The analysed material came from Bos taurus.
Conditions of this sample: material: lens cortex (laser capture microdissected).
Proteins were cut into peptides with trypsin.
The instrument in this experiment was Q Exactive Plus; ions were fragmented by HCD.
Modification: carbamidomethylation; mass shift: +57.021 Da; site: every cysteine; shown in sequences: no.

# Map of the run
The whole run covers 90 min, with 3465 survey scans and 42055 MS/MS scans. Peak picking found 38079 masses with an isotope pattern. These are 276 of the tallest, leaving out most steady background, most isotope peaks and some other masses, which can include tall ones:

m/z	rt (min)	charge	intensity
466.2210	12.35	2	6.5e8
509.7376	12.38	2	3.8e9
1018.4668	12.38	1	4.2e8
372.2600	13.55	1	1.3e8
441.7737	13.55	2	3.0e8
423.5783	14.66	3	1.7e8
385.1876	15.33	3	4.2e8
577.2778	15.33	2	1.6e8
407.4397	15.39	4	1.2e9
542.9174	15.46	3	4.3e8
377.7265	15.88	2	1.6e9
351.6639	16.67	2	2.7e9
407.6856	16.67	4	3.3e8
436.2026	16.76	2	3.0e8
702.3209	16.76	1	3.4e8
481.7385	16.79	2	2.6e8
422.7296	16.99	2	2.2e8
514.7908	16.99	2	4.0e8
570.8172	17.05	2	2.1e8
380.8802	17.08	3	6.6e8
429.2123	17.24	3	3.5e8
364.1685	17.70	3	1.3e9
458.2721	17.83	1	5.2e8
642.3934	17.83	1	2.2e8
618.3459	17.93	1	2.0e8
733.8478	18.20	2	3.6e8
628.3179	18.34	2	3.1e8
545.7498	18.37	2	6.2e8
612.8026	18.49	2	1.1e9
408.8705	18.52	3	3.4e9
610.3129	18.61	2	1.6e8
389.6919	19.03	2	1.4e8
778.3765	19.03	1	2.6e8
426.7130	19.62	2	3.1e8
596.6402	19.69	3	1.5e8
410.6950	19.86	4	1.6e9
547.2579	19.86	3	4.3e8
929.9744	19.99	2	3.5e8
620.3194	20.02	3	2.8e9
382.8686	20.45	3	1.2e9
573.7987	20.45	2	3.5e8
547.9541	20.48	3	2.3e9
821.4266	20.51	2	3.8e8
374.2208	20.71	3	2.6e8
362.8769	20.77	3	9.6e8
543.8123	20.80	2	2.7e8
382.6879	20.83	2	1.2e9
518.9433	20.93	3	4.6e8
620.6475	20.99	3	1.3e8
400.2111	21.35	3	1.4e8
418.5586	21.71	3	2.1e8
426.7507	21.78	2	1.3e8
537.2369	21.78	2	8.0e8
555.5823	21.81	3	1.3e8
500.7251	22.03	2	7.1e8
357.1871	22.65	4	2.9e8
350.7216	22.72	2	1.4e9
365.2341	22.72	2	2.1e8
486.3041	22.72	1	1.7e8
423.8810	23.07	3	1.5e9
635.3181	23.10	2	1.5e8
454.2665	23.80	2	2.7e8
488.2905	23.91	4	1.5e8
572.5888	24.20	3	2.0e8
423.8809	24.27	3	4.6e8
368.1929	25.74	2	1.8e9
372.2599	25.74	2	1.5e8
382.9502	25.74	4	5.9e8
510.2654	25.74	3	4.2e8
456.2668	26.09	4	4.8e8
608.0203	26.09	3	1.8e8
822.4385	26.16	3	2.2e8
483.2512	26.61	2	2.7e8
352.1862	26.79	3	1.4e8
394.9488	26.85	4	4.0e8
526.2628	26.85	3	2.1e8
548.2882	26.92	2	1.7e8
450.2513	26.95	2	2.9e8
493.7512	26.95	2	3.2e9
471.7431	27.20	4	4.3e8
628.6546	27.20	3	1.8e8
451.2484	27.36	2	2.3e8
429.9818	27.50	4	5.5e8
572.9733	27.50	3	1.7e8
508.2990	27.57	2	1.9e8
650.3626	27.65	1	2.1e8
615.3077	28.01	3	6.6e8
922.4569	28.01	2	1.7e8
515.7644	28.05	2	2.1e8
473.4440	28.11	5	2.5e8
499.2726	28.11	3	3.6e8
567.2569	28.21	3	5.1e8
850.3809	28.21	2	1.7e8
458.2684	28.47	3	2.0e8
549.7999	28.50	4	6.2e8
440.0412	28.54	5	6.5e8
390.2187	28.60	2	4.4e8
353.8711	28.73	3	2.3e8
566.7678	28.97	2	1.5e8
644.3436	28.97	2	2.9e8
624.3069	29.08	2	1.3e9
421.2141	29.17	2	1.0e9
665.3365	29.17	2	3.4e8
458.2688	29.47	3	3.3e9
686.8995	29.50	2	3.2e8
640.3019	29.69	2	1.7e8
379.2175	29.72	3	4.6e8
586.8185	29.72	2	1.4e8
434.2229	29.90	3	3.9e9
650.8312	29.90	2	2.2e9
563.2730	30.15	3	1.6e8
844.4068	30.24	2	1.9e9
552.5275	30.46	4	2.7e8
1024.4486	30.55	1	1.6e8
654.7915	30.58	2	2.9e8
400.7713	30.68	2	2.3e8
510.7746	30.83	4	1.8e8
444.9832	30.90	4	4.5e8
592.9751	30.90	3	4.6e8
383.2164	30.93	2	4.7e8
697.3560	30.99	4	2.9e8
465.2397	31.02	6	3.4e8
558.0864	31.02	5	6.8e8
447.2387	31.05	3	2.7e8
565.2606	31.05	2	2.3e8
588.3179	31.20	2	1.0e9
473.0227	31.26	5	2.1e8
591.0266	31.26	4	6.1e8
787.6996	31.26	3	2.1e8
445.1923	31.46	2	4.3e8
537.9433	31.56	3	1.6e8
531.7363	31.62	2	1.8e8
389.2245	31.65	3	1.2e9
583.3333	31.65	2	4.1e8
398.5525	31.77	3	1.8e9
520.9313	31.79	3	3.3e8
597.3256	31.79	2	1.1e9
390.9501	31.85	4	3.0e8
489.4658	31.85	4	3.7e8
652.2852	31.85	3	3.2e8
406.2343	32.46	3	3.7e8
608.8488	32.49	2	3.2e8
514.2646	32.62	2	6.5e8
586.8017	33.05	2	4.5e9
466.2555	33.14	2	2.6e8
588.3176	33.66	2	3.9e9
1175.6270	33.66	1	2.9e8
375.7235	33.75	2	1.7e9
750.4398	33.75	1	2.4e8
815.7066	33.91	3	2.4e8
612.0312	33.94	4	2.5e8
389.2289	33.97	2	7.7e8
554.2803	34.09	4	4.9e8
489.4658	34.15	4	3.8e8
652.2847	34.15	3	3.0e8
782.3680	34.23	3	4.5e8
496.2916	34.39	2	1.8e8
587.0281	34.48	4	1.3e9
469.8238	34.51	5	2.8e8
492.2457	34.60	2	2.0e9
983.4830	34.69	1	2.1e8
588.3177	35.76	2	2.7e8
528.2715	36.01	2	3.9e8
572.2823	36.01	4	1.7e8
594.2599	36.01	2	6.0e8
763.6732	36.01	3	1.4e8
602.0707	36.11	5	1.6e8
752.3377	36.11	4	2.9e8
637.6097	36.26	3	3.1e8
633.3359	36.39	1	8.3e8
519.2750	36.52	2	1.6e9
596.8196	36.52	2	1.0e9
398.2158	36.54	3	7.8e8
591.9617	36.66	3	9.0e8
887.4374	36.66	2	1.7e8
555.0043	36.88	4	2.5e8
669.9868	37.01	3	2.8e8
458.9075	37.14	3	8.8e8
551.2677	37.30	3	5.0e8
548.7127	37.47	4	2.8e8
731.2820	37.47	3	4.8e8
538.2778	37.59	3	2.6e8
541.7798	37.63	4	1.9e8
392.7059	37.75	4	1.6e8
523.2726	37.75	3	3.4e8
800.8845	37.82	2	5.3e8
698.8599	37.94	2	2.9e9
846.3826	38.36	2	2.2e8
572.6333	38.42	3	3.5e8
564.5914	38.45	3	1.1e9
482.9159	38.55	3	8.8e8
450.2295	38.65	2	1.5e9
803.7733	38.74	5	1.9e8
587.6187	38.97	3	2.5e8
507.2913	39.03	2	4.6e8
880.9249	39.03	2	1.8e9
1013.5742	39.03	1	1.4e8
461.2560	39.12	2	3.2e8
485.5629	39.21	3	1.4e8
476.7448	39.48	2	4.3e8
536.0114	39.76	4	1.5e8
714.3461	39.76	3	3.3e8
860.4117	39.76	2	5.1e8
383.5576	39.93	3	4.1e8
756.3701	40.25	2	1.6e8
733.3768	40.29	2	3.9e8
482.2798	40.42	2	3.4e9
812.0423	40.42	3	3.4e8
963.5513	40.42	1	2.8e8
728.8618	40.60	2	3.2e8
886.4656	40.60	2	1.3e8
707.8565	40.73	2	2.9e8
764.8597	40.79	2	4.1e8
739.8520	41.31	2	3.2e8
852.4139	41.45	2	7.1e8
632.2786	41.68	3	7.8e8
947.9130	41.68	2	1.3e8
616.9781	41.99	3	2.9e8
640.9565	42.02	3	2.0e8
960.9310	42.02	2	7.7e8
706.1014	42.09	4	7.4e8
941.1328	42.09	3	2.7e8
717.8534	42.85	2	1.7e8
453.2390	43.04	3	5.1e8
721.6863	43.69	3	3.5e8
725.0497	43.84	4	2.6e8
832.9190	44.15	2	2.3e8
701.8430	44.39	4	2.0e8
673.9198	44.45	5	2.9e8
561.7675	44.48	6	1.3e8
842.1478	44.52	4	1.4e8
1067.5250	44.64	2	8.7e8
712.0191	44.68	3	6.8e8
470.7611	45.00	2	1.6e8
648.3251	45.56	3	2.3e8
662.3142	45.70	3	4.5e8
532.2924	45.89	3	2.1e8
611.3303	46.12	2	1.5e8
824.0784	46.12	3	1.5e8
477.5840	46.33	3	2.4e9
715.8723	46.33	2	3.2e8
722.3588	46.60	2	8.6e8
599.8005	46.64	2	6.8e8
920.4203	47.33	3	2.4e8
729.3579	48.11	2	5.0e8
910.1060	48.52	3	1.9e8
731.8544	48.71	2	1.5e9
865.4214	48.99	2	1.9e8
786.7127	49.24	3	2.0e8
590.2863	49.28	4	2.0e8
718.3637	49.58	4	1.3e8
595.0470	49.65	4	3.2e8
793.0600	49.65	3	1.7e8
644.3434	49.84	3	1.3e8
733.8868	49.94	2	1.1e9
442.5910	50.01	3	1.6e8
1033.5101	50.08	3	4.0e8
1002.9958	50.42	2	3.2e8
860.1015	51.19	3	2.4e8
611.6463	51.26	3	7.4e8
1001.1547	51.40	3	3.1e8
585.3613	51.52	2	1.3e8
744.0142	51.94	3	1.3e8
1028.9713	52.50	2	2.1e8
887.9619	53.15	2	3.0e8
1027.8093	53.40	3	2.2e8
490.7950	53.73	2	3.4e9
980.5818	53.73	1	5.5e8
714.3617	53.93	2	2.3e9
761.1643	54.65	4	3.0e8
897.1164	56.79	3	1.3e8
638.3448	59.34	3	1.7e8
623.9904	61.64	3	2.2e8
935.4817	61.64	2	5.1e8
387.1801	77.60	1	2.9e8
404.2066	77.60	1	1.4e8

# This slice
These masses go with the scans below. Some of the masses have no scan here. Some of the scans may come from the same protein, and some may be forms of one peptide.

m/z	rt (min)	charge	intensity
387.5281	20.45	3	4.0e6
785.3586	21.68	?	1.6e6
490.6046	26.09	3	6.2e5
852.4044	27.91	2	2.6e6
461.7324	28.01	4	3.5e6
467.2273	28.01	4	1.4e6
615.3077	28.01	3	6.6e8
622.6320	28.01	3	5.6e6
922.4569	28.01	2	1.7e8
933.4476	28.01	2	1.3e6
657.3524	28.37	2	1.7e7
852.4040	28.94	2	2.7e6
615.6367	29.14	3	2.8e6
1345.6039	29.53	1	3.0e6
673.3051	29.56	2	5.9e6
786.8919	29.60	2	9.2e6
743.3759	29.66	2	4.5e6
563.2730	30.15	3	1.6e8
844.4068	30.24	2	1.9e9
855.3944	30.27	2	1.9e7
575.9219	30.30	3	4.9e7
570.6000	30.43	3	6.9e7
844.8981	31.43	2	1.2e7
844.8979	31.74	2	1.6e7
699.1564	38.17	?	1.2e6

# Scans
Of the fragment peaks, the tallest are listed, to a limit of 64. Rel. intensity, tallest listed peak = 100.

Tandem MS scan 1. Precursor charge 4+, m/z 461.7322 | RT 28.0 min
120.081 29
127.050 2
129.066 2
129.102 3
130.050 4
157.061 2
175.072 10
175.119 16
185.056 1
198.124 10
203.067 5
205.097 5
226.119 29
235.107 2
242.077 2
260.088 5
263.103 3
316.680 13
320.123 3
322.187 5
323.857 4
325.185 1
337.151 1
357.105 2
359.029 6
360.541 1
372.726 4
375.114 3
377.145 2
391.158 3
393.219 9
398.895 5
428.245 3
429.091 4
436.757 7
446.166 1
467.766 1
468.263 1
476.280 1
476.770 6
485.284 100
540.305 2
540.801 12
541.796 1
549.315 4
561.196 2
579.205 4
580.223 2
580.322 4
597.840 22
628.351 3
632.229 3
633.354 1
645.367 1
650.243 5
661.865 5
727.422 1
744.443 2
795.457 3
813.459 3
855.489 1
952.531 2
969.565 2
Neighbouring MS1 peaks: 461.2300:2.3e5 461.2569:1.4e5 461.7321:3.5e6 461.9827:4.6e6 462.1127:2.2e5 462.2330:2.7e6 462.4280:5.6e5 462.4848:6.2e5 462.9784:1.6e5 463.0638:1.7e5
Proposed sequence: DSGDFGAPQPQVQSVRR (99%)
Protein: Beta-crystallin B2 (CRYBB2, P02522)
Ions assigned: 175.119: y1; 645.367: y5; 744.443: y6; 372.726: y6^2; 436.757: y7^2; 969.565: y8; 485.284: y8^2; 323.857: y8^3; 549.315: y9^2; 597.840: y10^2; 398.895: y10^3; 633.354: y11^2; 661.865: y12^2; 203.067: b2; 260.088: b3; 375.114: b4; 579.205: b6; 650.243: b7; 628.351: y5-17; 727.422: y6-17; 855.489: y7-17; 428.245: y7-17^2; 952.531: y8-17; 476.280: y8-18^2; 476.770: y8-17^2; 540.305: y9-18^2; 540.801: y9-17^2; 185.056: b2-18; 242.077: b3-18; 357.105: b4-18; 561.196: b6-18; 632.229: b7-18; 175.072: a2; 129.066: internal GA; 198.124: internal PQ-28; 205.097: internal FG; 226.119: internal PQ; 235.107: internal DF-28; 263.103: internal DF; 320.123: internal GDF; 325.185: internal PQV; 377.145: internal GDFG; 391.158: internal DFGA; 120.081: imm. F

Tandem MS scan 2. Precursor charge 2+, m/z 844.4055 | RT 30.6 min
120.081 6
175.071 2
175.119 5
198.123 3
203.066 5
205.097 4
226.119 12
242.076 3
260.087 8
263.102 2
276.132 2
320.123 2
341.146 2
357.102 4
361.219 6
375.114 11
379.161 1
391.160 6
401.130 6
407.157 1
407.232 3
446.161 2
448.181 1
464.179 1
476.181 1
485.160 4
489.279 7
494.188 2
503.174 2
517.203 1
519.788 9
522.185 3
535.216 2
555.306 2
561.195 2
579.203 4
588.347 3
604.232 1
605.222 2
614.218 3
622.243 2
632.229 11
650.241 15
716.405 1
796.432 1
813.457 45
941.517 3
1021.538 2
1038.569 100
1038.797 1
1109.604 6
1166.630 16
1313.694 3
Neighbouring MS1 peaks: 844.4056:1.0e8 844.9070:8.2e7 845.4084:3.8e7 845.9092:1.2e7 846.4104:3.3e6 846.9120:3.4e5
Compared with scan 1, this peptide measures about 156.10 Da lighter. Recurring here: scan 1's b2, b3, b4, b6, b7 and y1. Moved by the same mass, divided by the ion's charge: scan 1's y6 to 588.347 (y5 here), y8 to 813.457 (y7 here), y10^2 to 519.788 (y9^2 here), y11^2 to 555.306 (y10^2 here).
Proposed sequence: DSGDFGAPQPQVQSVR (99%)
Protein: Beta-crystallin B2 (CRYBB2, P02522)
Ions assigned: 175.119: y1; 361.219: y3; 489.279: y4; 588.347: y5; 716.405: y6; 813.457: y7; 941.517: y8; 1038.569: y9; 519.788: y9^2; 1109.604: y10; 555.306: y10^2; 1166.630: y11; 1313.694: y12; 203.066: b2; 260.087: b3; 375.114: b4; 522.185: b5; 579.203: b6; 650.241: b7; 796.432: y7-17; 1021.538: y9-17; 242.076: b3-18; 357.102: b4-18; 561.195: b6-18; 632.229: b7-18; 175.071: a2; 494.188: a5; 622.243: a7; 198.123: internal PQ-28; 205.097: internal FG; 226.119: internal PQ; 263.102: internal DF; 276.132: internal FGA; 320.123: internal GDF; 391.160: internal DFGA; 407.157: internal SGDF; 120.081: imm. F

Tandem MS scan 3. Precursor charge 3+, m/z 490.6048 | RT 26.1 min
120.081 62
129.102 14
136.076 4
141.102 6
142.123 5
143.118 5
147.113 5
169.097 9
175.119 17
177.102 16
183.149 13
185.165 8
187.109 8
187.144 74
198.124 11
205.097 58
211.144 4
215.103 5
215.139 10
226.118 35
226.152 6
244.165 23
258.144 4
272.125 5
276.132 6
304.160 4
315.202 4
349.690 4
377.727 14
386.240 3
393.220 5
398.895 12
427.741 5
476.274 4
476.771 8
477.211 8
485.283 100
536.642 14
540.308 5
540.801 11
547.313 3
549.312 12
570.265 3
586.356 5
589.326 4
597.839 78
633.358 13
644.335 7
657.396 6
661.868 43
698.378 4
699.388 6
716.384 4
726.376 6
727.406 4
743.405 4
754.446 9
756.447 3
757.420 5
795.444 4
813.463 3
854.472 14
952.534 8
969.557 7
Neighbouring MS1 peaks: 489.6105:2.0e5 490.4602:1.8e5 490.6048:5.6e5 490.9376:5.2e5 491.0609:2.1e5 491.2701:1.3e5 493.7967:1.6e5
Relative to scan 1, the neutral mass is about 374.11 Da lighter. Shared peaks include that scan's y1, y8, y8^2, y9^2, y10^2, y10^3, y11^2 and y12^2. Shifted by that mass: that scan's b6 to 205.097 (b2 here), b7 to 276.132 (b3 here).
Proposed sequence: FGAPQPQVQSVRR (99%)
Protein: Beta-crystallin B2 (CRYBB2, P02522)
Ions assigned: 175.119: y1; 969.557: y8; 485.283: y8^2; 549.312: y9^2; 597.839: y10^2; 398.895: y10^3; 633.358: y11^2; 661.868: y12^2; 205.097: b2; 276.132: b3; 952.534: y8-17; 476.274: y8-18^2; 476.771: y8-17^2; 540.308: y9-18^2; 540.801: y9-17^2; 589.326: y10-17^2; 177.102: a2; 141.102: internal AP-28; 169.097: internal AP; 187.109: internal SV; 198.124: internal PQ-28; 226.118: internal PQ; 120.081: imm. F

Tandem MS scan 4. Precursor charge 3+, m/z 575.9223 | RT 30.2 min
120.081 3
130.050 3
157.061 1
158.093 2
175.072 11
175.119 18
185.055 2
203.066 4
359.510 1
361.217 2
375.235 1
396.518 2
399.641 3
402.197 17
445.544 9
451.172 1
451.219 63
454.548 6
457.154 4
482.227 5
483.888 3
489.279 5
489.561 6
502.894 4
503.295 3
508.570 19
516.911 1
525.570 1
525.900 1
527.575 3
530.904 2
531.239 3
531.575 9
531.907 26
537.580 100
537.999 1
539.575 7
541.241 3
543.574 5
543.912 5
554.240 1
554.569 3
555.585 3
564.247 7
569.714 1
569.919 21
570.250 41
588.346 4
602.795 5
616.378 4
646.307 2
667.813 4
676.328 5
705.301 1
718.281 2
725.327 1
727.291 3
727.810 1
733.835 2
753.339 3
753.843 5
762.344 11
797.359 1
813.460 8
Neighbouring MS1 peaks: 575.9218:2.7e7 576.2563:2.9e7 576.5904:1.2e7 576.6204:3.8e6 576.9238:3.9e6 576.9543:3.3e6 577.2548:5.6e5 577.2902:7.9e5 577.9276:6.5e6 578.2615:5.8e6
Proposed sequence: unidentified

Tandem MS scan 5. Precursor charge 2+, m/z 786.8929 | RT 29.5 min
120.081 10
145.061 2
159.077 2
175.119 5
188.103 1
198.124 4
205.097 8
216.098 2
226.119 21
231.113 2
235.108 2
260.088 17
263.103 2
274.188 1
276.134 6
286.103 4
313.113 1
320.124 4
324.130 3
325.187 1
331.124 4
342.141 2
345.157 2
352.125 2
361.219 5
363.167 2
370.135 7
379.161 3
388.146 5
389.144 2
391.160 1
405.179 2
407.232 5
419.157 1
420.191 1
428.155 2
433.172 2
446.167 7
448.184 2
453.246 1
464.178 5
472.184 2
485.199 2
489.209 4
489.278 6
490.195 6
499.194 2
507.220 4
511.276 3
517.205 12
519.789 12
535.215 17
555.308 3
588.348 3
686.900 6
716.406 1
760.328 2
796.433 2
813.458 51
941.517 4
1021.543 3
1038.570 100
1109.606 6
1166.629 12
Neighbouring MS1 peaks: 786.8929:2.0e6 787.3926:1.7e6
Against scan 2, this peptide measures about 115.03 Da lighter. Shared peaks include that scan's y6, y7, y8, y9, y9^2, y10, y10^2 and y11. Moved by the same mass: scan 2's b3 to 145.061 (b2 here), b4 to 260.088 (b3 here), b6 to 464.178 (b5 here), b7 to 535.215 (b6 here).
Proposed sequence: SGDFGAPQPQVQSVR (99%)
Protein: Beta-crystallin B2 (CRYBB2, P02522)
Ions assigned: 175.119: y1; 274.188: y2; 361.219: y3; 489.278: y4; 588.348: y5; 716.406: y6; 813.458: y7; 407.232: y7^2; 941.517: y8; 1038.570: y9; 519.789: y9^2; 1109.606: y10; 555.308: y10^2; 1166.629: y11; 145.061: b2; 260.088: b3; 464.178: b5; 535.215: b6; 760.328: b8; 796.433: y7-17; 1021.543: y9-17; 511.276: y9-17^2; 389.144: b4-18; 446.167: b5-18; 517.205: b6-18; 507.220: a6; 188.103: internal QS-28; 198.124: internal PQ-28; 205.097: internal FG; 216.098: internal QS; 226.119: internal PQ; 235.108: internal DF-28; 263.103: internal DF; 276.134: internal FGA; 320.124: internal GDF; 325.187: internal PQV; 391.160: internal DFGA; 453.246: internal QPQV; 120.081: imm. F

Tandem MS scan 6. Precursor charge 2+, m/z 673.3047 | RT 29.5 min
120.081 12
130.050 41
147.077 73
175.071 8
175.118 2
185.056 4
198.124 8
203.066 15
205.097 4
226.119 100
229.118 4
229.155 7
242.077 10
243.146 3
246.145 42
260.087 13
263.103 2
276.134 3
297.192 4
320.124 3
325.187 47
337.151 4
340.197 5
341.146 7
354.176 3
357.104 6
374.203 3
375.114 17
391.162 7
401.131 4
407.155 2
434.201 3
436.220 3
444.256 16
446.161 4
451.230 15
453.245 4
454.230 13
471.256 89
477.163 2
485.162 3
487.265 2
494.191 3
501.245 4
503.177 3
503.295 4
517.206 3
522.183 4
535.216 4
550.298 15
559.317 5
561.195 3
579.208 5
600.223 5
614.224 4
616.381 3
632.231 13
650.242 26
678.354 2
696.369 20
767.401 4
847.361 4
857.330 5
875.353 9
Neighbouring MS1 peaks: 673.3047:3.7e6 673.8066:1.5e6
Compared with scan 2, this peptide measures about 342.20 Da lighter. The peaks in common include scan 2's b2, b3, b4, b5, b6 and b7. Moved by the same mass: scan 2's y4 to 147.077 (y1 here), y5 to 246.145 (y2 here), y6 to 374.203 (y3 here), y7 to 471.256 (y4 here), y9 to 696.369 (y6 here).
Proposed sequence: DSGDFGAPQPQVQ (99%)
Protein: Beta-crystallin B2 (CRYBB2, P02522)
Ions assigned: 147.077: y1; 246.145: y2; 374.203: y3; 471.256: y4; 696.369: y6; 767.401: y7; 203.066: b2; 260.087: b3; 375.114: b4; 522.183: b5; 579.208: b6; 650.242: b7; 875.353: b9; 130.050: y1-17; 229.118: y2-17; 453.245: y4-18; 454.230: y4-17; 185.056: b2-18; 242.077: b3-18; 357.104: b4-18; 561.195: b6-18; 632.231: b7-18; 175.071: a2; 494.191: a5; 847.361: a9; 198.124: internal PQ-28; 205.097: internal FG; 226.119: internal PQ; 263.103: internal DF; 276.134: internal FGA; 320.124: internal GDF; 325.187: internal PQV; 354.176: internal QPQ; 391.162: internal DFGA; 407.155: internal SGDF; 451.230: internal PQPQ; 550.298: internal PQPQV; 120.081: imm. F

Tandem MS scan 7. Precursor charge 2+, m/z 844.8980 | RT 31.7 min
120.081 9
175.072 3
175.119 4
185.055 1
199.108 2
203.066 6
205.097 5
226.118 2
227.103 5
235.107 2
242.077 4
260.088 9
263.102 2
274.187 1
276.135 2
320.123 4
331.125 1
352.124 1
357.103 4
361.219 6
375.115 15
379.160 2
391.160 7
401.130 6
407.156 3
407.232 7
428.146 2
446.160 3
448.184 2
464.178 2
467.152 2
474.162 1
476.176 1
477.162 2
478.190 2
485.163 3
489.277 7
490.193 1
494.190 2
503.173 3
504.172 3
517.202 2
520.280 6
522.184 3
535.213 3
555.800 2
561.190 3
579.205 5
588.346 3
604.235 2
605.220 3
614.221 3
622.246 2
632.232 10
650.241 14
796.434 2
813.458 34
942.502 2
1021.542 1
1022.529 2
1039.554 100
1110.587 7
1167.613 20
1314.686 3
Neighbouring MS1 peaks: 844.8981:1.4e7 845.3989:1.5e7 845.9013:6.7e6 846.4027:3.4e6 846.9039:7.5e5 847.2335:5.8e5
Compared with scan 2, this peptide measures about 0.99 Da heavier. Shared peaks include that scan's b5, b6, b7, y1, y3, y4, y5 and y7. Shifted by that mass, divided by the ion's charge: scan 2's y8 to 942.502, y9 to 1039.554, y9^2 to 520.280, y10 to 1110.587, y10^2 to 555.800.
Proposed sequence: DSGDFGAPQ(deam)PQVQSVR (99%)
Protein: Beta-crystallin B2 (CRYBB2, P02522)
Ions assigned: 175.119: y1; 274.187: y2; 361.219: y3; 489.277: y4; 588.346: y5; 813.458: y7; 942.502: y8; 1039.554: y9; 520.280: y9^2; 1110.587: y10; 555.800: y10^2; 1167.613: y11; 1314.686: y12; 203.066: b2; 260.088: b3; 375.115: b4; 522.184: b5; 579.205: b6; 650.241: b7; 796.434: y7-17; 1021.542: y9-18; 1022.529: y9-17; 185.055: b2-18; 242.077: b3-18; 357.103: b4-18; 504.172: b5-18; 561.190: b6-18; 632.232: b7-18; 175.072: a2; 494.190: a5; 622.246: a7; 199.108: internal PQ(deam)-28; 205.097: internal FG; 226.118: internal PQ; 227.103: internal PQ(deam); 235.107: internal DF-28; 263.102: internal DF; 276.135: internal FGA; 320.123: internal GDF; 391.160: internal DFGA; 407.156: internal SGDF; 120.081: imm. F

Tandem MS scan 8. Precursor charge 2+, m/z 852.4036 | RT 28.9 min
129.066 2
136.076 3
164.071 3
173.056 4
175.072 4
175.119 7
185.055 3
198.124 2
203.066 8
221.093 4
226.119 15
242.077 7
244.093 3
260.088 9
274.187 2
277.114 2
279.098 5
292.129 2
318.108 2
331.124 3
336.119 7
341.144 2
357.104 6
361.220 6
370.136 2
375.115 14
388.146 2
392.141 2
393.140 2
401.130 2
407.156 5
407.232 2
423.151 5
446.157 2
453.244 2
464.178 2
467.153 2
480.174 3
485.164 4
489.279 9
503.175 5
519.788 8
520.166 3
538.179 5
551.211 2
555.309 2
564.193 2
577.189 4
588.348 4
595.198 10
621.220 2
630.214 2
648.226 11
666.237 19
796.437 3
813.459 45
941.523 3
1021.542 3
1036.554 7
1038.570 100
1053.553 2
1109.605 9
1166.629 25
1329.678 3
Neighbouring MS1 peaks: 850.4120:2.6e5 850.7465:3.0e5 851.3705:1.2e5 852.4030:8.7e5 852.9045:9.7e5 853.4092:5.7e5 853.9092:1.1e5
Proposed sequence: no reliable match

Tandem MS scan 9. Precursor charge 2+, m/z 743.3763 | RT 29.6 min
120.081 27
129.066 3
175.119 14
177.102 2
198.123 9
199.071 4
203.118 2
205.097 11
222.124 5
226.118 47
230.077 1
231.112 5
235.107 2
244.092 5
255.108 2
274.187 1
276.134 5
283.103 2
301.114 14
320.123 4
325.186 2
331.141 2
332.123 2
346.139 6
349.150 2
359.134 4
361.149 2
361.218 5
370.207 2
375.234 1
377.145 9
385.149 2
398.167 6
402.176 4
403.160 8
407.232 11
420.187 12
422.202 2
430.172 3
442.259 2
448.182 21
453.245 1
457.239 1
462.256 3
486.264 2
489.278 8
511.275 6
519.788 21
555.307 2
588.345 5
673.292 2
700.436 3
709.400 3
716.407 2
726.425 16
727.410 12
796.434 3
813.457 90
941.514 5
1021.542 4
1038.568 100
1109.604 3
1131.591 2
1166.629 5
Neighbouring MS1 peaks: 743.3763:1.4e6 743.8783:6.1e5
Against scan 5, this peptide measures about 87.03 Da lighter. Shared peaks include scan 5's y7, y7^2, y8, y9, y9^2, y10, y10^2 and y11. Shifted by that mass: scan 5's b5 to 377.145 (b4 here), b6 to 448.182 (b5 here), b8 to 673.292 (b7 here).
Proposed sequence: GDFGAPQPQVQSVR (98%)
Protein: Beta-crystallin B2 (CRYBB2, P02522)
Ions assigned: 175.119: y1; 274.187: y2; 361.218: y3; 489.278: y4; 588.345: y5; 716.407: y6; 813.457: y7; 407.232: y7^2; 941.514: y8; 1038.568: y9; 519.788: y9^2; 1109.604: y10; 555.307: y10^2; 1166.629: y11; 320.123: b3; 377.145: b4; 448.182: b5; 673.292: b7; 796.434: y7-17; 462.256: y8-18^2; 1021.542: y9-17; 511.275: y9-17^2; 359.134: b4-18; 430.172: b5-18; 349.150: a4; 420.187: a5; 129.066: internal GA; 177.102: internal FG-28; 198.123: internal PQ-28; 205.097: internal FG; 226.118: internal PQ; 276.134: internal FGA; 325.186: internal PQV; 453.245: internal QPQV; 120.081: imm. F

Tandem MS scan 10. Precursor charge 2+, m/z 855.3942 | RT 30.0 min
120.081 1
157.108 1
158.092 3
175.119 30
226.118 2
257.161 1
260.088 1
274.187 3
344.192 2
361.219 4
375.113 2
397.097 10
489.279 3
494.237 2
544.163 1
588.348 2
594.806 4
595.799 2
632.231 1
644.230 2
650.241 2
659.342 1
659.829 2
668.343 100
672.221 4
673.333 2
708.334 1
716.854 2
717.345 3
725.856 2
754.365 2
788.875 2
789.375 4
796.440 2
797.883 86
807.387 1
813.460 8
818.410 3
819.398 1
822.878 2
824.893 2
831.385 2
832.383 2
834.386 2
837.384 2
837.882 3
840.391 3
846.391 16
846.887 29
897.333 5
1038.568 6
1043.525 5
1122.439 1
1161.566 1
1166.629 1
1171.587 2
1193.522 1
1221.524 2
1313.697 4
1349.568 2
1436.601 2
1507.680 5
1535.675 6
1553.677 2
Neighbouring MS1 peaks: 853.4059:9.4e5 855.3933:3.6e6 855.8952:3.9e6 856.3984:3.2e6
Against scan 2, the neutral mass is about 21.98 Da heavier. The peaks in common include scan 2's y1, y3, y4, y5, y7, y9, y11 and y12. Shifted by that mass: that scan's b4 to 397.097, b5 to 544.163, b7 to 672.221.
Proposed sequence: DSGDFGAPQPQVQSVR and a sodium ion in place of a proton (+21.982 Da), position not fixed by the fragments (90%)
Protein: Beta-crystallin B2 (CRYBB2, P02522)
Ions assigned: 175.119: y1; 274.187: y2; 361.219: y3; 489.279: y4; 588.348: y5; 813.460: y7; 1038.568: y9; 1166.629: y11; 1313.697: y12; 725.856: y13^2; 754.365: y14^2; 797.883: y15^2; 260.088: b3; 397.097: b4; 544.163: b5; 672.221: b7; 897.333: b9; 1122.439: b11; 1221.524: b12; 1349.568: b13; 1436.601: b14; 1535.675: b15; 157.108: y1-18; 158.092: y1-17; 257.161: y2-17; 344.192: y3-17; 716.854: y13-18^2; 717.345: y13-17^2; 788.875: y15-18^2; 789.375: y15-17^2; 644.230: a7; 1193.522: a12; 1507.680: a15; 846.391: precursor-18^2; 846.887: precursor-17^2; 226.118: internal PQ; 120.081: imm. F

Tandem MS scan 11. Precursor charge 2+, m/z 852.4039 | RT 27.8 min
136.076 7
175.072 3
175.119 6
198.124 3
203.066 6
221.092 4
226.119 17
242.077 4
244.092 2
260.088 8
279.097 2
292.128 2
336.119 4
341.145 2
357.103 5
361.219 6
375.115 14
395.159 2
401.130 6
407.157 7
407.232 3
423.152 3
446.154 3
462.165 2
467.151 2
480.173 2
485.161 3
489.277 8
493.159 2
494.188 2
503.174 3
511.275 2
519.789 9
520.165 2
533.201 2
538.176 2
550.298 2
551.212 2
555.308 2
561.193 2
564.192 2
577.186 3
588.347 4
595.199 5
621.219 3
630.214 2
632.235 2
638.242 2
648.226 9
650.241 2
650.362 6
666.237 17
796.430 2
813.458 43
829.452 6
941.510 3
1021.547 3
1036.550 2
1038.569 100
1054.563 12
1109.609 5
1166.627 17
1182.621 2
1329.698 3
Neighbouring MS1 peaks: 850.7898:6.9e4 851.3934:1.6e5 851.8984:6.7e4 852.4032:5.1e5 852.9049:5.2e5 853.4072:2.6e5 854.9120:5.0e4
Proposed sequence: no reliable match

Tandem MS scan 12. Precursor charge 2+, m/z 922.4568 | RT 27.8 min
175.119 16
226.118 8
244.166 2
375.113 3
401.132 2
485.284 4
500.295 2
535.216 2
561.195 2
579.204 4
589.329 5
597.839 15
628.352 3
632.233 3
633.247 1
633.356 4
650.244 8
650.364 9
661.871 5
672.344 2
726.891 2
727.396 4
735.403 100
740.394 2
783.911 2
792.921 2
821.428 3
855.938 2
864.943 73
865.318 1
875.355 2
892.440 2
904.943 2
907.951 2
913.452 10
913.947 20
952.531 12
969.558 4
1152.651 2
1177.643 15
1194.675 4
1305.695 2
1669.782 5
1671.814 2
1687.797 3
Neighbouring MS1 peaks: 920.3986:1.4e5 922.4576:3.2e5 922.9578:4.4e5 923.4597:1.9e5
The same neutral mass as scan 1, at another charge and at about the same time. The peaks in common include that scan's b6, b7, y1, y8, y8^2, y10^2, y11^2 and y12^2.
Proposed sequence: DSGDFGAPQPQVQSVRR (99%)
Protein: Beta-crystallin B2 (CRYBB2, P02522)
Ions assigned: 175.119: y1; 969.558: y8; 485.284: y8^2; 1194.675: y10; 597.839: y10^2; 633.356: y11^2; 661.871: y12^2; 735.403: y13^2; 792.921: y14^2; 821.428: y15^2; 864.943: y16^2; 375.113: b4; 579.204: b6; 650.244: b7; 875.355: b9; 1669.782: b16; 500.295: y4-17; 628.352: y5-17; 952.531: y8-17; 1177.643: y10-17; 589.329: y10-17^2; 1305.695: y12-17; 726.891: y13-17^2; 783.911: y14-18^2; 855.938: y16-18^2; 561.195: b6-18; 632.233: b7-18; 913.452: precursor-18^2; 913.947: precursor-17^2; 226.118: internal PQ; 727.396: y13-17^2 isotope

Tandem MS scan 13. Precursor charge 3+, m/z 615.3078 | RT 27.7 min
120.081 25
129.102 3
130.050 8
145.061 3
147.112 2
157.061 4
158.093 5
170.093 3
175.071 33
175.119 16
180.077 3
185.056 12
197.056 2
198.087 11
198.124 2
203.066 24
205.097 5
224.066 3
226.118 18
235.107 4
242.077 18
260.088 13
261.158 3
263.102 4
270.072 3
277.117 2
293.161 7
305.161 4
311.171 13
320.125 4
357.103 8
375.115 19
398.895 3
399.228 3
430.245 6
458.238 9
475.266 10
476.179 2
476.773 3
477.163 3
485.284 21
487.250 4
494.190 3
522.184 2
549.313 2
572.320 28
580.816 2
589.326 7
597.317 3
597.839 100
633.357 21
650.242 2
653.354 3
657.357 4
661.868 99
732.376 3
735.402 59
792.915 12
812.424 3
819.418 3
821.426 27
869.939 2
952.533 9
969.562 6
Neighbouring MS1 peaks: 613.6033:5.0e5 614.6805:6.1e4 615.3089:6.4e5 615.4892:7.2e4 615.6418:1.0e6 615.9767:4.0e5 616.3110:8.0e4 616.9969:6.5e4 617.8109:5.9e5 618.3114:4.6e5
Same neutral mass as scan 1, in a different charge state and at about the same time. Shared peaks include that scan's b7, y1, y8, y8^2, y9^2, y10^2, y11^2 and y12^2.
Proposed sequence: DSGDFGAPQPQVQSVRR (99%)
Protein: Beta-crystallin B2 (CRYBB2, P02522)
Ions assigned: 175.119: y1; 969.562: y8; 485.284: y8^2; 549.313: y9^2; 597.839: y10^2; 633.357: y11^2; 661.868: y12^2; 735.402: y13^2; 792.915: y14^2; 821.426: y15^2; 203.066: b2; 260.088: b3; 375.115: b4; 522.184: b5; 650.242: b7; 158.093: y1-17; 952.533: y8-17; 476.773: y8-17^2; 589.326: y10-17^2; 653.354: y12-17^2; 812.424: y15-18^2; 185.056: b2-18; 242.077: b3-18; 357.103: b4-18; 175.071: a2; 494.190: a5; 145.061: internal SG; 198.124: internal PQ-28; 205.097: internal FG; 226.118: internal PQ; 235.107: internal DF-28; 263.102: internal DF; 320.125: internal GDF; 120.081: imm. F

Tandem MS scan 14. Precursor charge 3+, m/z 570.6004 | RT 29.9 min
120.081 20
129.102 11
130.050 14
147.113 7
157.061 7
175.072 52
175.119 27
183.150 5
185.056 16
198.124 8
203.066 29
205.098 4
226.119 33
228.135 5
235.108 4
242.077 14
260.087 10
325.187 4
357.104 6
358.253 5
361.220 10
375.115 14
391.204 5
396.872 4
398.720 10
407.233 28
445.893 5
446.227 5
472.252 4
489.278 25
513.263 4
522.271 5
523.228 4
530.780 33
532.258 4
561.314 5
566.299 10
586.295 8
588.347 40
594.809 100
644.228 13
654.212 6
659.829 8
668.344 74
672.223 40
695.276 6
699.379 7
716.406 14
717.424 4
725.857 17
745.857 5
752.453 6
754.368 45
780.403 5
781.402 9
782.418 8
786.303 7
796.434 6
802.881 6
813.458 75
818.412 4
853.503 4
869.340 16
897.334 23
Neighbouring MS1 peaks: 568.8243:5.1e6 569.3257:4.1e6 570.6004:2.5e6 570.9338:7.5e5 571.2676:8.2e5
The same neutral mass and time as scan 10, whose b7, b9, y3, y4, y5, y7, y13^2 and y14^2 are here too. So it is probably the same peptide, although on its own this scan gives no match.
Proposed sequence: no confident match

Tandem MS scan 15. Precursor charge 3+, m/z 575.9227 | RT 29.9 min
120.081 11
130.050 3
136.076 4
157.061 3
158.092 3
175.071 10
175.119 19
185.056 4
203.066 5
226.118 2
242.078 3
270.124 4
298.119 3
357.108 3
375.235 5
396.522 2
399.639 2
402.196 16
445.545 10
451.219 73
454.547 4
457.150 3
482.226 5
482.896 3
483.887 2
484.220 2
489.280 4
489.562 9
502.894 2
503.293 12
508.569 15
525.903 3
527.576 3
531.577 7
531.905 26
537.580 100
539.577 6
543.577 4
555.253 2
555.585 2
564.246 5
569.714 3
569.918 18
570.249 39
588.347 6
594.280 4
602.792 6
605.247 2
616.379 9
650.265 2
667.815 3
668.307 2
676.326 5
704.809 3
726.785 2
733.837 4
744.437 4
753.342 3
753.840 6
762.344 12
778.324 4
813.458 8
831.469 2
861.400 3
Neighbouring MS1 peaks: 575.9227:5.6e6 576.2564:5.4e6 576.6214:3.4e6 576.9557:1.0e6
Proposed sequence: no confident match

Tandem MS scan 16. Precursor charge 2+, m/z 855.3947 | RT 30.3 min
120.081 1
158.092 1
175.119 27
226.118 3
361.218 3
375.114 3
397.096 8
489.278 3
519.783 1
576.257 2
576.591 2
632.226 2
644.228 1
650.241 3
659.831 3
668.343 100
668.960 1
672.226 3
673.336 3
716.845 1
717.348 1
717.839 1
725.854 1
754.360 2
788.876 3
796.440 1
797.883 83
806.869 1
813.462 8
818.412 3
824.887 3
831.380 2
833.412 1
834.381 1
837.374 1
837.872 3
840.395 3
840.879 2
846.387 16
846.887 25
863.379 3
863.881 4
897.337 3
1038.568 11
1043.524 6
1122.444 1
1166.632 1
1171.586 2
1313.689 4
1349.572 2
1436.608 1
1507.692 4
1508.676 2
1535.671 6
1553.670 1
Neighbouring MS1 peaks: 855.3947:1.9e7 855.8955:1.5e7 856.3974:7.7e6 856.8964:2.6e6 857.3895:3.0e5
The same precursor as scan 10 and at about the same time. The peaks in common include that scan's y4, y7, y9, y11, y12, y13^2, y14^2 and y15^2.
Proposed sequence: DSGDFGAPQPQVQSVR, carrying a sodium ion in place of a proton (+21.982 Da) at an undetermined site (90%)
Protein: Beta-crystallin B2 (CRYBB2, P02522)
Ions assigned: 175.119: y1; 361.218: y3; 489.278: y4; 813.462: y7; 1038.568: y9; 519.783: y9^2; 1166.632: y11; 1313.689: y12; 725.854: y13^2; 754.360: y14^2; 797.883: y15^2; 397.096: b4; 672.226: b7; 897.337: b9; 1122.444: b11; 1349.572: b13; 1436.608: b14; 1535.671: b15; 158.092: y1-17; 796.440: y7-17; 716.845: y13-18^2; 717.348: y13-17^2; 788.876: y15-18^2; 644.228: a7; 846.387: precursor-18^2; 846.887: precursor-17^2; 226.118: internal PQ; 120.081: imm. F

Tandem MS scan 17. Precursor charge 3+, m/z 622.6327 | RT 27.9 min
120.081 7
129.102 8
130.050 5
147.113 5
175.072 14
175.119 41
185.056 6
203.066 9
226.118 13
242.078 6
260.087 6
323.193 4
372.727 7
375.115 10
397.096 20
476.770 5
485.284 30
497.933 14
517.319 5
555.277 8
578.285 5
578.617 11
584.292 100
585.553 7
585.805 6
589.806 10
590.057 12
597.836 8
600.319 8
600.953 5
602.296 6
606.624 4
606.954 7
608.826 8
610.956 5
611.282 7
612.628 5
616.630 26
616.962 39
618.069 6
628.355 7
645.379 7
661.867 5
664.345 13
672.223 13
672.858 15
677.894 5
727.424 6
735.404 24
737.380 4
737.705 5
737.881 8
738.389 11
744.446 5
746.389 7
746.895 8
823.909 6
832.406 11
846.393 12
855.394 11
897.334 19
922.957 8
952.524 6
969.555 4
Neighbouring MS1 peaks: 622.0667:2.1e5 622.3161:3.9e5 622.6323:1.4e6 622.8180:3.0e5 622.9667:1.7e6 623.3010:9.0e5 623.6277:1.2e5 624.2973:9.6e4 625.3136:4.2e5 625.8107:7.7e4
Against scan 13, this peptide measures about 21.97 Da heavier. Recurring here: that scan's b2, b3, y1, y8, y8^2, y10^2, y12^2 and y13^2. Shifted by that mass: scan 13's b4 to 397.096, b7 to 672.223.
Proposed sequence: DSGDFGAPQPQVQSVRR with a sodium ion in place of a proton (+21.982 Da) (unlocalised) (90%)
Protein: Beta-crystallin B2 (CRYBB2, P02522)
Ions assigned: 175.119: y1; 517.319: y4; 645.379: y5; 323.193: y5^2; 744.446: y6; 372.727: y6^2; 969.555: y8; 485.284: y8^2; 597.836: y10^2; 661.867: y12^2; 735.404: y13^2; 555.277: y15^3; 584.292: y16^3; 203.066: b2; 260.087: b3; 397.096: b4; 672.223: b7; 897.334: b9; 846.393: b16^2; 628.355: y5-17; 727.424: y6-17; 952.524: y8-17; 476.770: y8-17^2; 823.909: y15-17^2; 185.056: b2-18; 242.078: b3-18; 175.072: a2; 616.630: precursor-18^3; 616.962: precursor-17^3; 226.118: internal PQ; 120.081: imm. F

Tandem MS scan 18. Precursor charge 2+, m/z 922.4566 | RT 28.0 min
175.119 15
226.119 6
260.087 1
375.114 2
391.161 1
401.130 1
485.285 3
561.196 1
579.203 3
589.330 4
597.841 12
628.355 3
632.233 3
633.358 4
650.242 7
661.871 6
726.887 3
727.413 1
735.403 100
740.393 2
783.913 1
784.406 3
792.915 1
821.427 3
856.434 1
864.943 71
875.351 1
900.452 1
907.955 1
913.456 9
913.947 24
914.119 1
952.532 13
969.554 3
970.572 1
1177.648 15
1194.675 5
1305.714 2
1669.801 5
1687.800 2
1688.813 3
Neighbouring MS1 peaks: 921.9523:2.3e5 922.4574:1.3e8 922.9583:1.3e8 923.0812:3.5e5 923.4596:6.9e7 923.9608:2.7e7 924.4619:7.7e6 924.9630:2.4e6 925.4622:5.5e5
The same precursor as scan 12 and at about the same time. The peaks in common include that scan's y10, y10^2, y11^2, y12^2, y13^2, y14^2, y15^2 and y16^2.
Proposed sequence: DSGDFGAPQPQVQSVRR (99%)
Protein: Beta-crystallin B2 (CRYBB2, P02522)
Ions assigned: 175.119: y1; 969.554: y8; 485.285: y8^2; 1194.675: y10; 597.841: y10^2; 633.358: y11^2; 661.871: y12^2; 735.403: y13^2; 792.915: y14^2; 821.427: y15^2; 864.943: y16^2; 260.087: b3; 375.114: b4; 579.203: b6; 650.242: b7; 875.351: b9; 1669.801: b16; 628.355: y5-17; 727.413: y6-17; 952.532: y8-17; 1177.648: y10-17; 589.330: y10-17^2; 1305.714: y12-17; 726.887: y13-17^2; 783.913: y14-18^2; 784.406: y14-17^2; 856.434: y16-17^2; 561.196: b6-18; 632.233: b7-18; 913.456: precursor-18^2; 913.947: precursor-17^2; 226.119: internal PQ; 391.161: internal DFGA

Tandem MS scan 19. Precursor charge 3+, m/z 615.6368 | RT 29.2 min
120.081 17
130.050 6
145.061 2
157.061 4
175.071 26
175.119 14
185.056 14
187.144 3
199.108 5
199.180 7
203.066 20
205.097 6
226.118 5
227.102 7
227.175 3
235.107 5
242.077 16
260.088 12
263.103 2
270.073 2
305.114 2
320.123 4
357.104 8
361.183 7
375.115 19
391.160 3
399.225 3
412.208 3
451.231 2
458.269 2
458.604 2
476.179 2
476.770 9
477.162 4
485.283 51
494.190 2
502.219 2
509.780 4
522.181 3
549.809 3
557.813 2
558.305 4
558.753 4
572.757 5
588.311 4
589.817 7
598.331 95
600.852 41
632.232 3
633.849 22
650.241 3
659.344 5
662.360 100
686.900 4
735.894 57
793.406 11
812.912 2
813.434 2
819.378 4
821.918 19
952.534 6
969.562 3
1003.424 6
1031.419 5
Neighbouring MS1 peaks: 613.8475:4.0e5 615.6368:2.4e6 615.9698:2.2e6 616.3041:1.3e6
Against scan 13, the neutral mass is about 0.99 Da heavier. The peaks in common include that scan's b2, b3, b4, b5, b7, y1, y8 and y8^2. Shifted by that mass, divided by the ion's charge: scan 13's y9^2 to 549.809, y10^2 to 598.331, y11^2 to 633.849, y12^2 to 662.360, y13^2 to 735.894.
Proposed sequence: DSGDFGAPQ(deam)PQVQSVRR (98%)
Protein: Beta-crystallin B2 (CRYBB2, P02522)
Ions assigned: 175.119: y1; 969.562: y8; 485.283: y8^2; 549.809: y9^2; 598.331: y10^2; 633.849: y11^2; 662.360: y12^2; 735.894: y13^2; 793.406: y14^2; 821.918: y15^2; 203.066: b2; 260.088: b3; 375.115: b4; 522.181: b5; 650.241: b7; 952.534: y8-17; 476.770: y8-17^2; 589.817: y10-17^2; 812.912: y15-18^2; 185.056: b2-18; 242.077: b3-18; 357.104: b4-18; 632.232: b7-18; 175.071: a2; 494.190: a5; 145.061: internal SG; 199.108: internal PQ(deam)-28; 205.097: internal FG; 226.118: internal PQ; 227.102: internal PQ(deam); 235.107: internal DF-28; 263.103: internal DF; 320.123: internal GDF; 391.160: internal DFGA; 120.081: imm. F

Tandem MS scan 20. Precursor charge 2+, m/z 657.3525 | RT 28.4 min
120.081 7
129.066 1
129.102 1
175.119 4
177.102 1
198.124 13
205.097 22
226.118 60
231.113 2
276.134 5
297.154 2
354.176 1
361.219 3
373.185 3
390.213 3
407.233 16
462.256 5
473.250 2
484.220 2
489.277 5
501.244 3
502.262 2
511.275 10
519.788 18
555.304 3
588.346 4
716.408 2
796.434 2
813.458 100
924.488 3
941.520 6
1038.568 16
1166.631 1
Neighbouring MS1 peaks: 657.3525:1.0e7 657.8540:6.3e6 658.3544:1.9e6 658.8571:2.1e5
Relative to scan 3, this peptide measures about 156.10 Da lighter. Recurring here: that scan's b2, b3 and y1. Moved by the same mass, divided by the ion's charge: that scan's y8 to 813.458 (y7 here), y8^2 to 407.233 (y7^2 here), y10^2 to 519.788 (y9^2 here), y11^2 to 555.304 (y10^2 here).
Proposed sequence: FGAPQPQVQSVR (99%)
Protein: Beta-crystallin B2 (CRYBB2, P02522)
Ions assigned: 175.119: y1; 361.219: y3; 489.277: y4; 588.346: y5; 716.408: y6; 813.458: y7; 407.233: y7^2; 941.520: y8; 1038.568: y9; 519.788: y9^2; 555.304: y10^2; 1166.631: y11; 205.097: b2; 276.134: b3; 373.185: b4; 501.244: b5; 796.434: y7-17; 924.488: y8-17; 462.256: y8-18^2; 511.275: y9-17^2; 484.220: b5-17; 177.102: a2; 473.250: a5; 129.066: internal GA; 198.124: internal PQ-28; 226.118: internal PQ; 297.154: internal APQ; 354.176: internal QPQ; 120.081: imm. F

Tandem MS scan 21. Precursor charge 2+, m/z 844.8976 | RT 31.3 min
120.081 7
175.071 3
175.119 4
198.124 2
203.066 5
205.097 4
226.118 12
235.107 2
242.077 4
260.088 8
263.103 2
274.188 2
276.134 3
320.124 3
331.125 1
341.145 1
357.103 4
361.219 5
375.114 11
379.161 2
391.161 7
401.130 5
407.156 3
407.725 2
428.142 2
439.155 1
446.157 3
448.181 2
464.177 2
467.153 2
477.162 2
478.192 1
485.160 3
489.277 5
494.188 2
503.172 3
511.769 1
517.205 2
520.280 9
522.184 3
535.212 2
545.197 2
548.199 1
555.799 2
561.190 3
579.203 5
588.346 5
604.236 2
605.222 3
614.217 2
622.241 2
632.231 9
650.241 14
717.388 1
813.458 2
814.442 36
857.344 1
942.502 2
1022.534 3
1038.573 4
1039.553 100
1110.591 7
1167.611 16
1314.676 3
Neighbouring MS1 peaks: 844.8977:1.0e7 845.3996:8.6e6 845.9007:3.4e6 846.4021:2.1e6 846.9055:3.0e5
Same precursor as scan 7 and at about the same time. A modification may sit on another residue here, which would move the fragments between the two sites. Shared peaks include scan 7's y5, y8, y9, y9^2, y10, y10^2, y11 and y12.
Proposed sequence: DSGDFGAPQPQ(deam)VQSVR (99%)
Protein: Beta-crystallin B2 (CRYBB2, P02522)
Ions assigned: 175.119: y1; 274.188: y2; 361.219: y3; 489.277: y4; 588.346: y5; 717.388: y6; 814.442: y7; 942.502: y8; 1039.553: y9; 520.280: y9^2; 1110.591: y10; 555.799: y10^2; 1167.611: y11; 1314.676: y12; 203.066: b2; 260.088: b3; 375.114: b4; 522.184: b5; 579.203: b6; 650.241: b7; 1022.534: y9-17; 511.769: y9-17^2; 242.077: b3-18; 357.103: b4-18; 561.190: b6-18; 632.231: b7-18; 857.344: b9-18; 175.071: a2; 494.188: a5; 198.124: internal PQ-28; 205.097: internal FG; 226.118: internal PQ; 235.107: internal DF-28; 263.103: internal DF; 276.134: internal FGA; 320.124: internal GDF; 391.161: internal DFGA; 407.156: internal SGDF; 120.081: imm. F

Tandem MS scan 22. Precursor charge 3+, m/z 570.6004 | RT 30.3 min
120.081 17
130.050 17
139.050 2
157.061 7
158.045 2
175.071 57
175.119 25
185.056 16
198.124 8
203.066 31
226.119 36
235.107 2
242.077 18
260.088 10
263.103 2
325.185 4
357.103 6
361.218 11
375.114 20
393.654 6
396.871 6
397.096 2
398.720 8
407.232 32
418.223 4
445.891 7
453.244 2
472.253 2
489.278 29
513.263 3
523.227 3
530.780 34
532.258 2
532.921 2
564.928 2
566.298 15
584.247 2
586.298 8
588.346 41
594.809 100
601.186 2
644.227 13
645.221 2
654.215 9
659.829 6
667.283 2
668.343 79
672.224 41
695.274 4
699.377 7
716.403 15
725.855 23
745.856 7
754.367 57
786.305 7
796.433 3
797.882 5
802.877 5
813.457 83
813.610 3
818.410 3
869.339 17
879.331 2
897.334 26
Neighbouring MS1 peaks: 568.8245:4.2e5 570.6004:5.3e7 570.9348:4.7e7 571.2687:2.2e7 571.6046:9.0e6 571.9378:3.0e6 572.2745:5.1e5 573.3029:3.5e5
The same neutral mass and time as scan 10, whose b9, y3, y4, y5, y7, y13^2, y14^2 and y15^2 recur. So this is probably the same peptide, although on its own this scan gives no match.
Proposed sequence: unknown

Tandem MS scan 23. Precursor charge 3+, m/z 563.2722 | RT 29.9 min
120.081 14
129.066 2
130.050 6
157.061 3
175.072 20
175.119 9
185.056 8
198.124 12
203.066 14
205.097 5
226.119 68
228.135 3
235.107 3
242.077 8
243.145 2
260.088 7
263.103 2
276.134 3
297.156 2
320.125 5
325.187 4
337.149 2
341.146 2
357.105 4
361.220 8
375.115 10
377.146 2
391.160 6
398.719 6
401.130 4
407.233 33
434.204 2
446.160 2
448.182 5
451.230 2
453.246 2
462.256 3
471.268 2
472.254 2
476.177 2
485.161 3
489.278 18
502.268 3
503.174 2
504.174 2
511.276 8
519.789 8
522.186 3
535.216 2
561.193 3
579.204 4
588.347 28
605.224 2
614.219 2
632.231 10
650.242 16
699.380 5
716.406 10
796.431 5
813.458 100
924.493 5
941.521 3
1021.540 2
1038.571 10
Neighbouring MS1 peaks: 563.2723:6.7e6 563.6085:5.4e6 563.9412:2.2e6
The same neutral mass as scan 2, in a different charge state. Recurring here: that scan's y3, y4, y5, y6, y7, y8, y9 and y9^2.
Proposed sequence: DSGDFGAPQPQVQSVR (99%)
Protein: Beta-crystallin B2 (CRYBB2, P02522)
Ions assigned: 175.119: y1; 361.220: y3; 489.278: y4; 588.347: y5; 716.406: y6; 813.458: y7; 407.233: y7^2; 941.521: y8; 1038.571: y9; 519.789: y9^2; 203.066: b2; 260.088: b3; 375.115: b4; 522.186: b5; 579.204: b6; 650.242: b7; 471.268: y4-18; 472.254: y4-17; 699.380: y6-17; 796.431: y7-17; 398.719: y7-17^2; 924.493: y8-17; 462.256: y8-18^2; 1021.540: y9-17; 511.276: y9-17^2; 185.056: b2-18; 242.077: b3-18; 357.105: b4-18; 504.174: b5-18; 561.193: b6-18; 632.231: b7-18; 175.072: a2; 129.066: internal GA; 198.124: internal PQ-28; 205.097: internal FG; 226.119: internal PQ; 228.135: internal QV; 235.107: internal DF-28; 263.103: internal DF; 276.134: internal FGA; 297.156: internal APQ; 320.125: internal GDF; 325.187: internal PQV; 377.146: internal GDFG; 391.160: internal DFGA; 451.230: internal PQPQ; 453.246: internal QPQV; 120.081: imm. F

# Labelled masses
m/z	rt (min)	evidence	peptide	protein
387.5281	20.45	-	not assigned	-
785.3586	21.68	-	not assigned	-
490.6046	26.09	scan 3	FGAPQPQVQSVRR	CRYBB2
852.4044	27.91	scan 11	not assigned	-
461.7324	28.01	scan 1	DSGDFGAPQPQVQSVRR	CRYBB2
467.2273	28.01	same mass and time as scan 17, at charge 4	DSGDFGAPQPQVQSVRR, carrying a sodium ion in place of a proton (+21.982 Da) at an undetermined site	CRYBB2
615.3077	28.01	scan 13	DSGDFGAPQPQVQSVRR	CRYBB2
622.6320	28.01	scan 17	DSGDFGAPQPQVQSVRR plus a sodium ion in place of a proton (+21.982 Da), site not determined	CRYBB2
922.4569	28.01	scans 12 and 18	DSGDFGAPQPQVQSVRR	CRYBB2
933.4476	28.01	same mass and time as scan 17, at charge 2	DSGDFGAPQPQVQSVRR + a sodium ion in place of a proton (+21.982 Da) (site open)	CRYBB2
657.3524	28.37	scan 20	FGAPQPQVQSVR	CRYBB2
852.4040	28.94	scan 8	not assigned	-
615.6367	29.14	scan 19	DSGDFGAPQ(deam)PQVQSVRR	CRYBB2
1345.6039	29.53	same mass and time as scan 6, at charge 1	DSGDFGAPQPQVQ	CRYBB2
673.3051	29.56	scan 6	DSGDFGAPQPQVQ	CRYBB2
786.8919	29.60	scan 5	SGDFGAPQPQVQSVR	CRYBB2
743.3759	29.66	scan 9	GDFGAPQPQVQSVR	CRYBB2
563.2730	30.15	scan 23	DSGDFGAPQPQVQSVR	CRYBB2
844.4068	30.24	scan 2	DSGDFGAPQPQVQSVR	CRYBB2
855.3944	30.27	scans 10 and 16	DSGDFGAPQPQVQSVR with a sodium ion in place of a proton (+21.982 Da) (unlocalised)	CRYBB2
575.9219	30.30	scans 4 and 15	not assigned	-
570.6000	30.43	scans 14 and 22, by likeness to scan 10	DSGDFGAPQPQVQSVR, carrying a sodium ion in place of a proton (+21.982 Da) at an undetermined site	CRYBB2
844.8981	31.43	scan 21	DSGDFGAPQPQ(deam)VQSVR	CRYBB2
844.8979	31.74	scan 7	DSGDFGAPQ(deam)PQVQSVR	CRYBB2
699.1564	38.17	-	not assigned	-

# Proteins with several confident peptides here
- Scans 1, 2, 3, 5, 6, 7, 9, 10, 12, 13, 16, 17, 18, 19, 20, 21 and 23: 7 peptides of Beta-crystallin B2 (CRYBB2, P02522). These scans cover residues 173-189 of its 205 residues.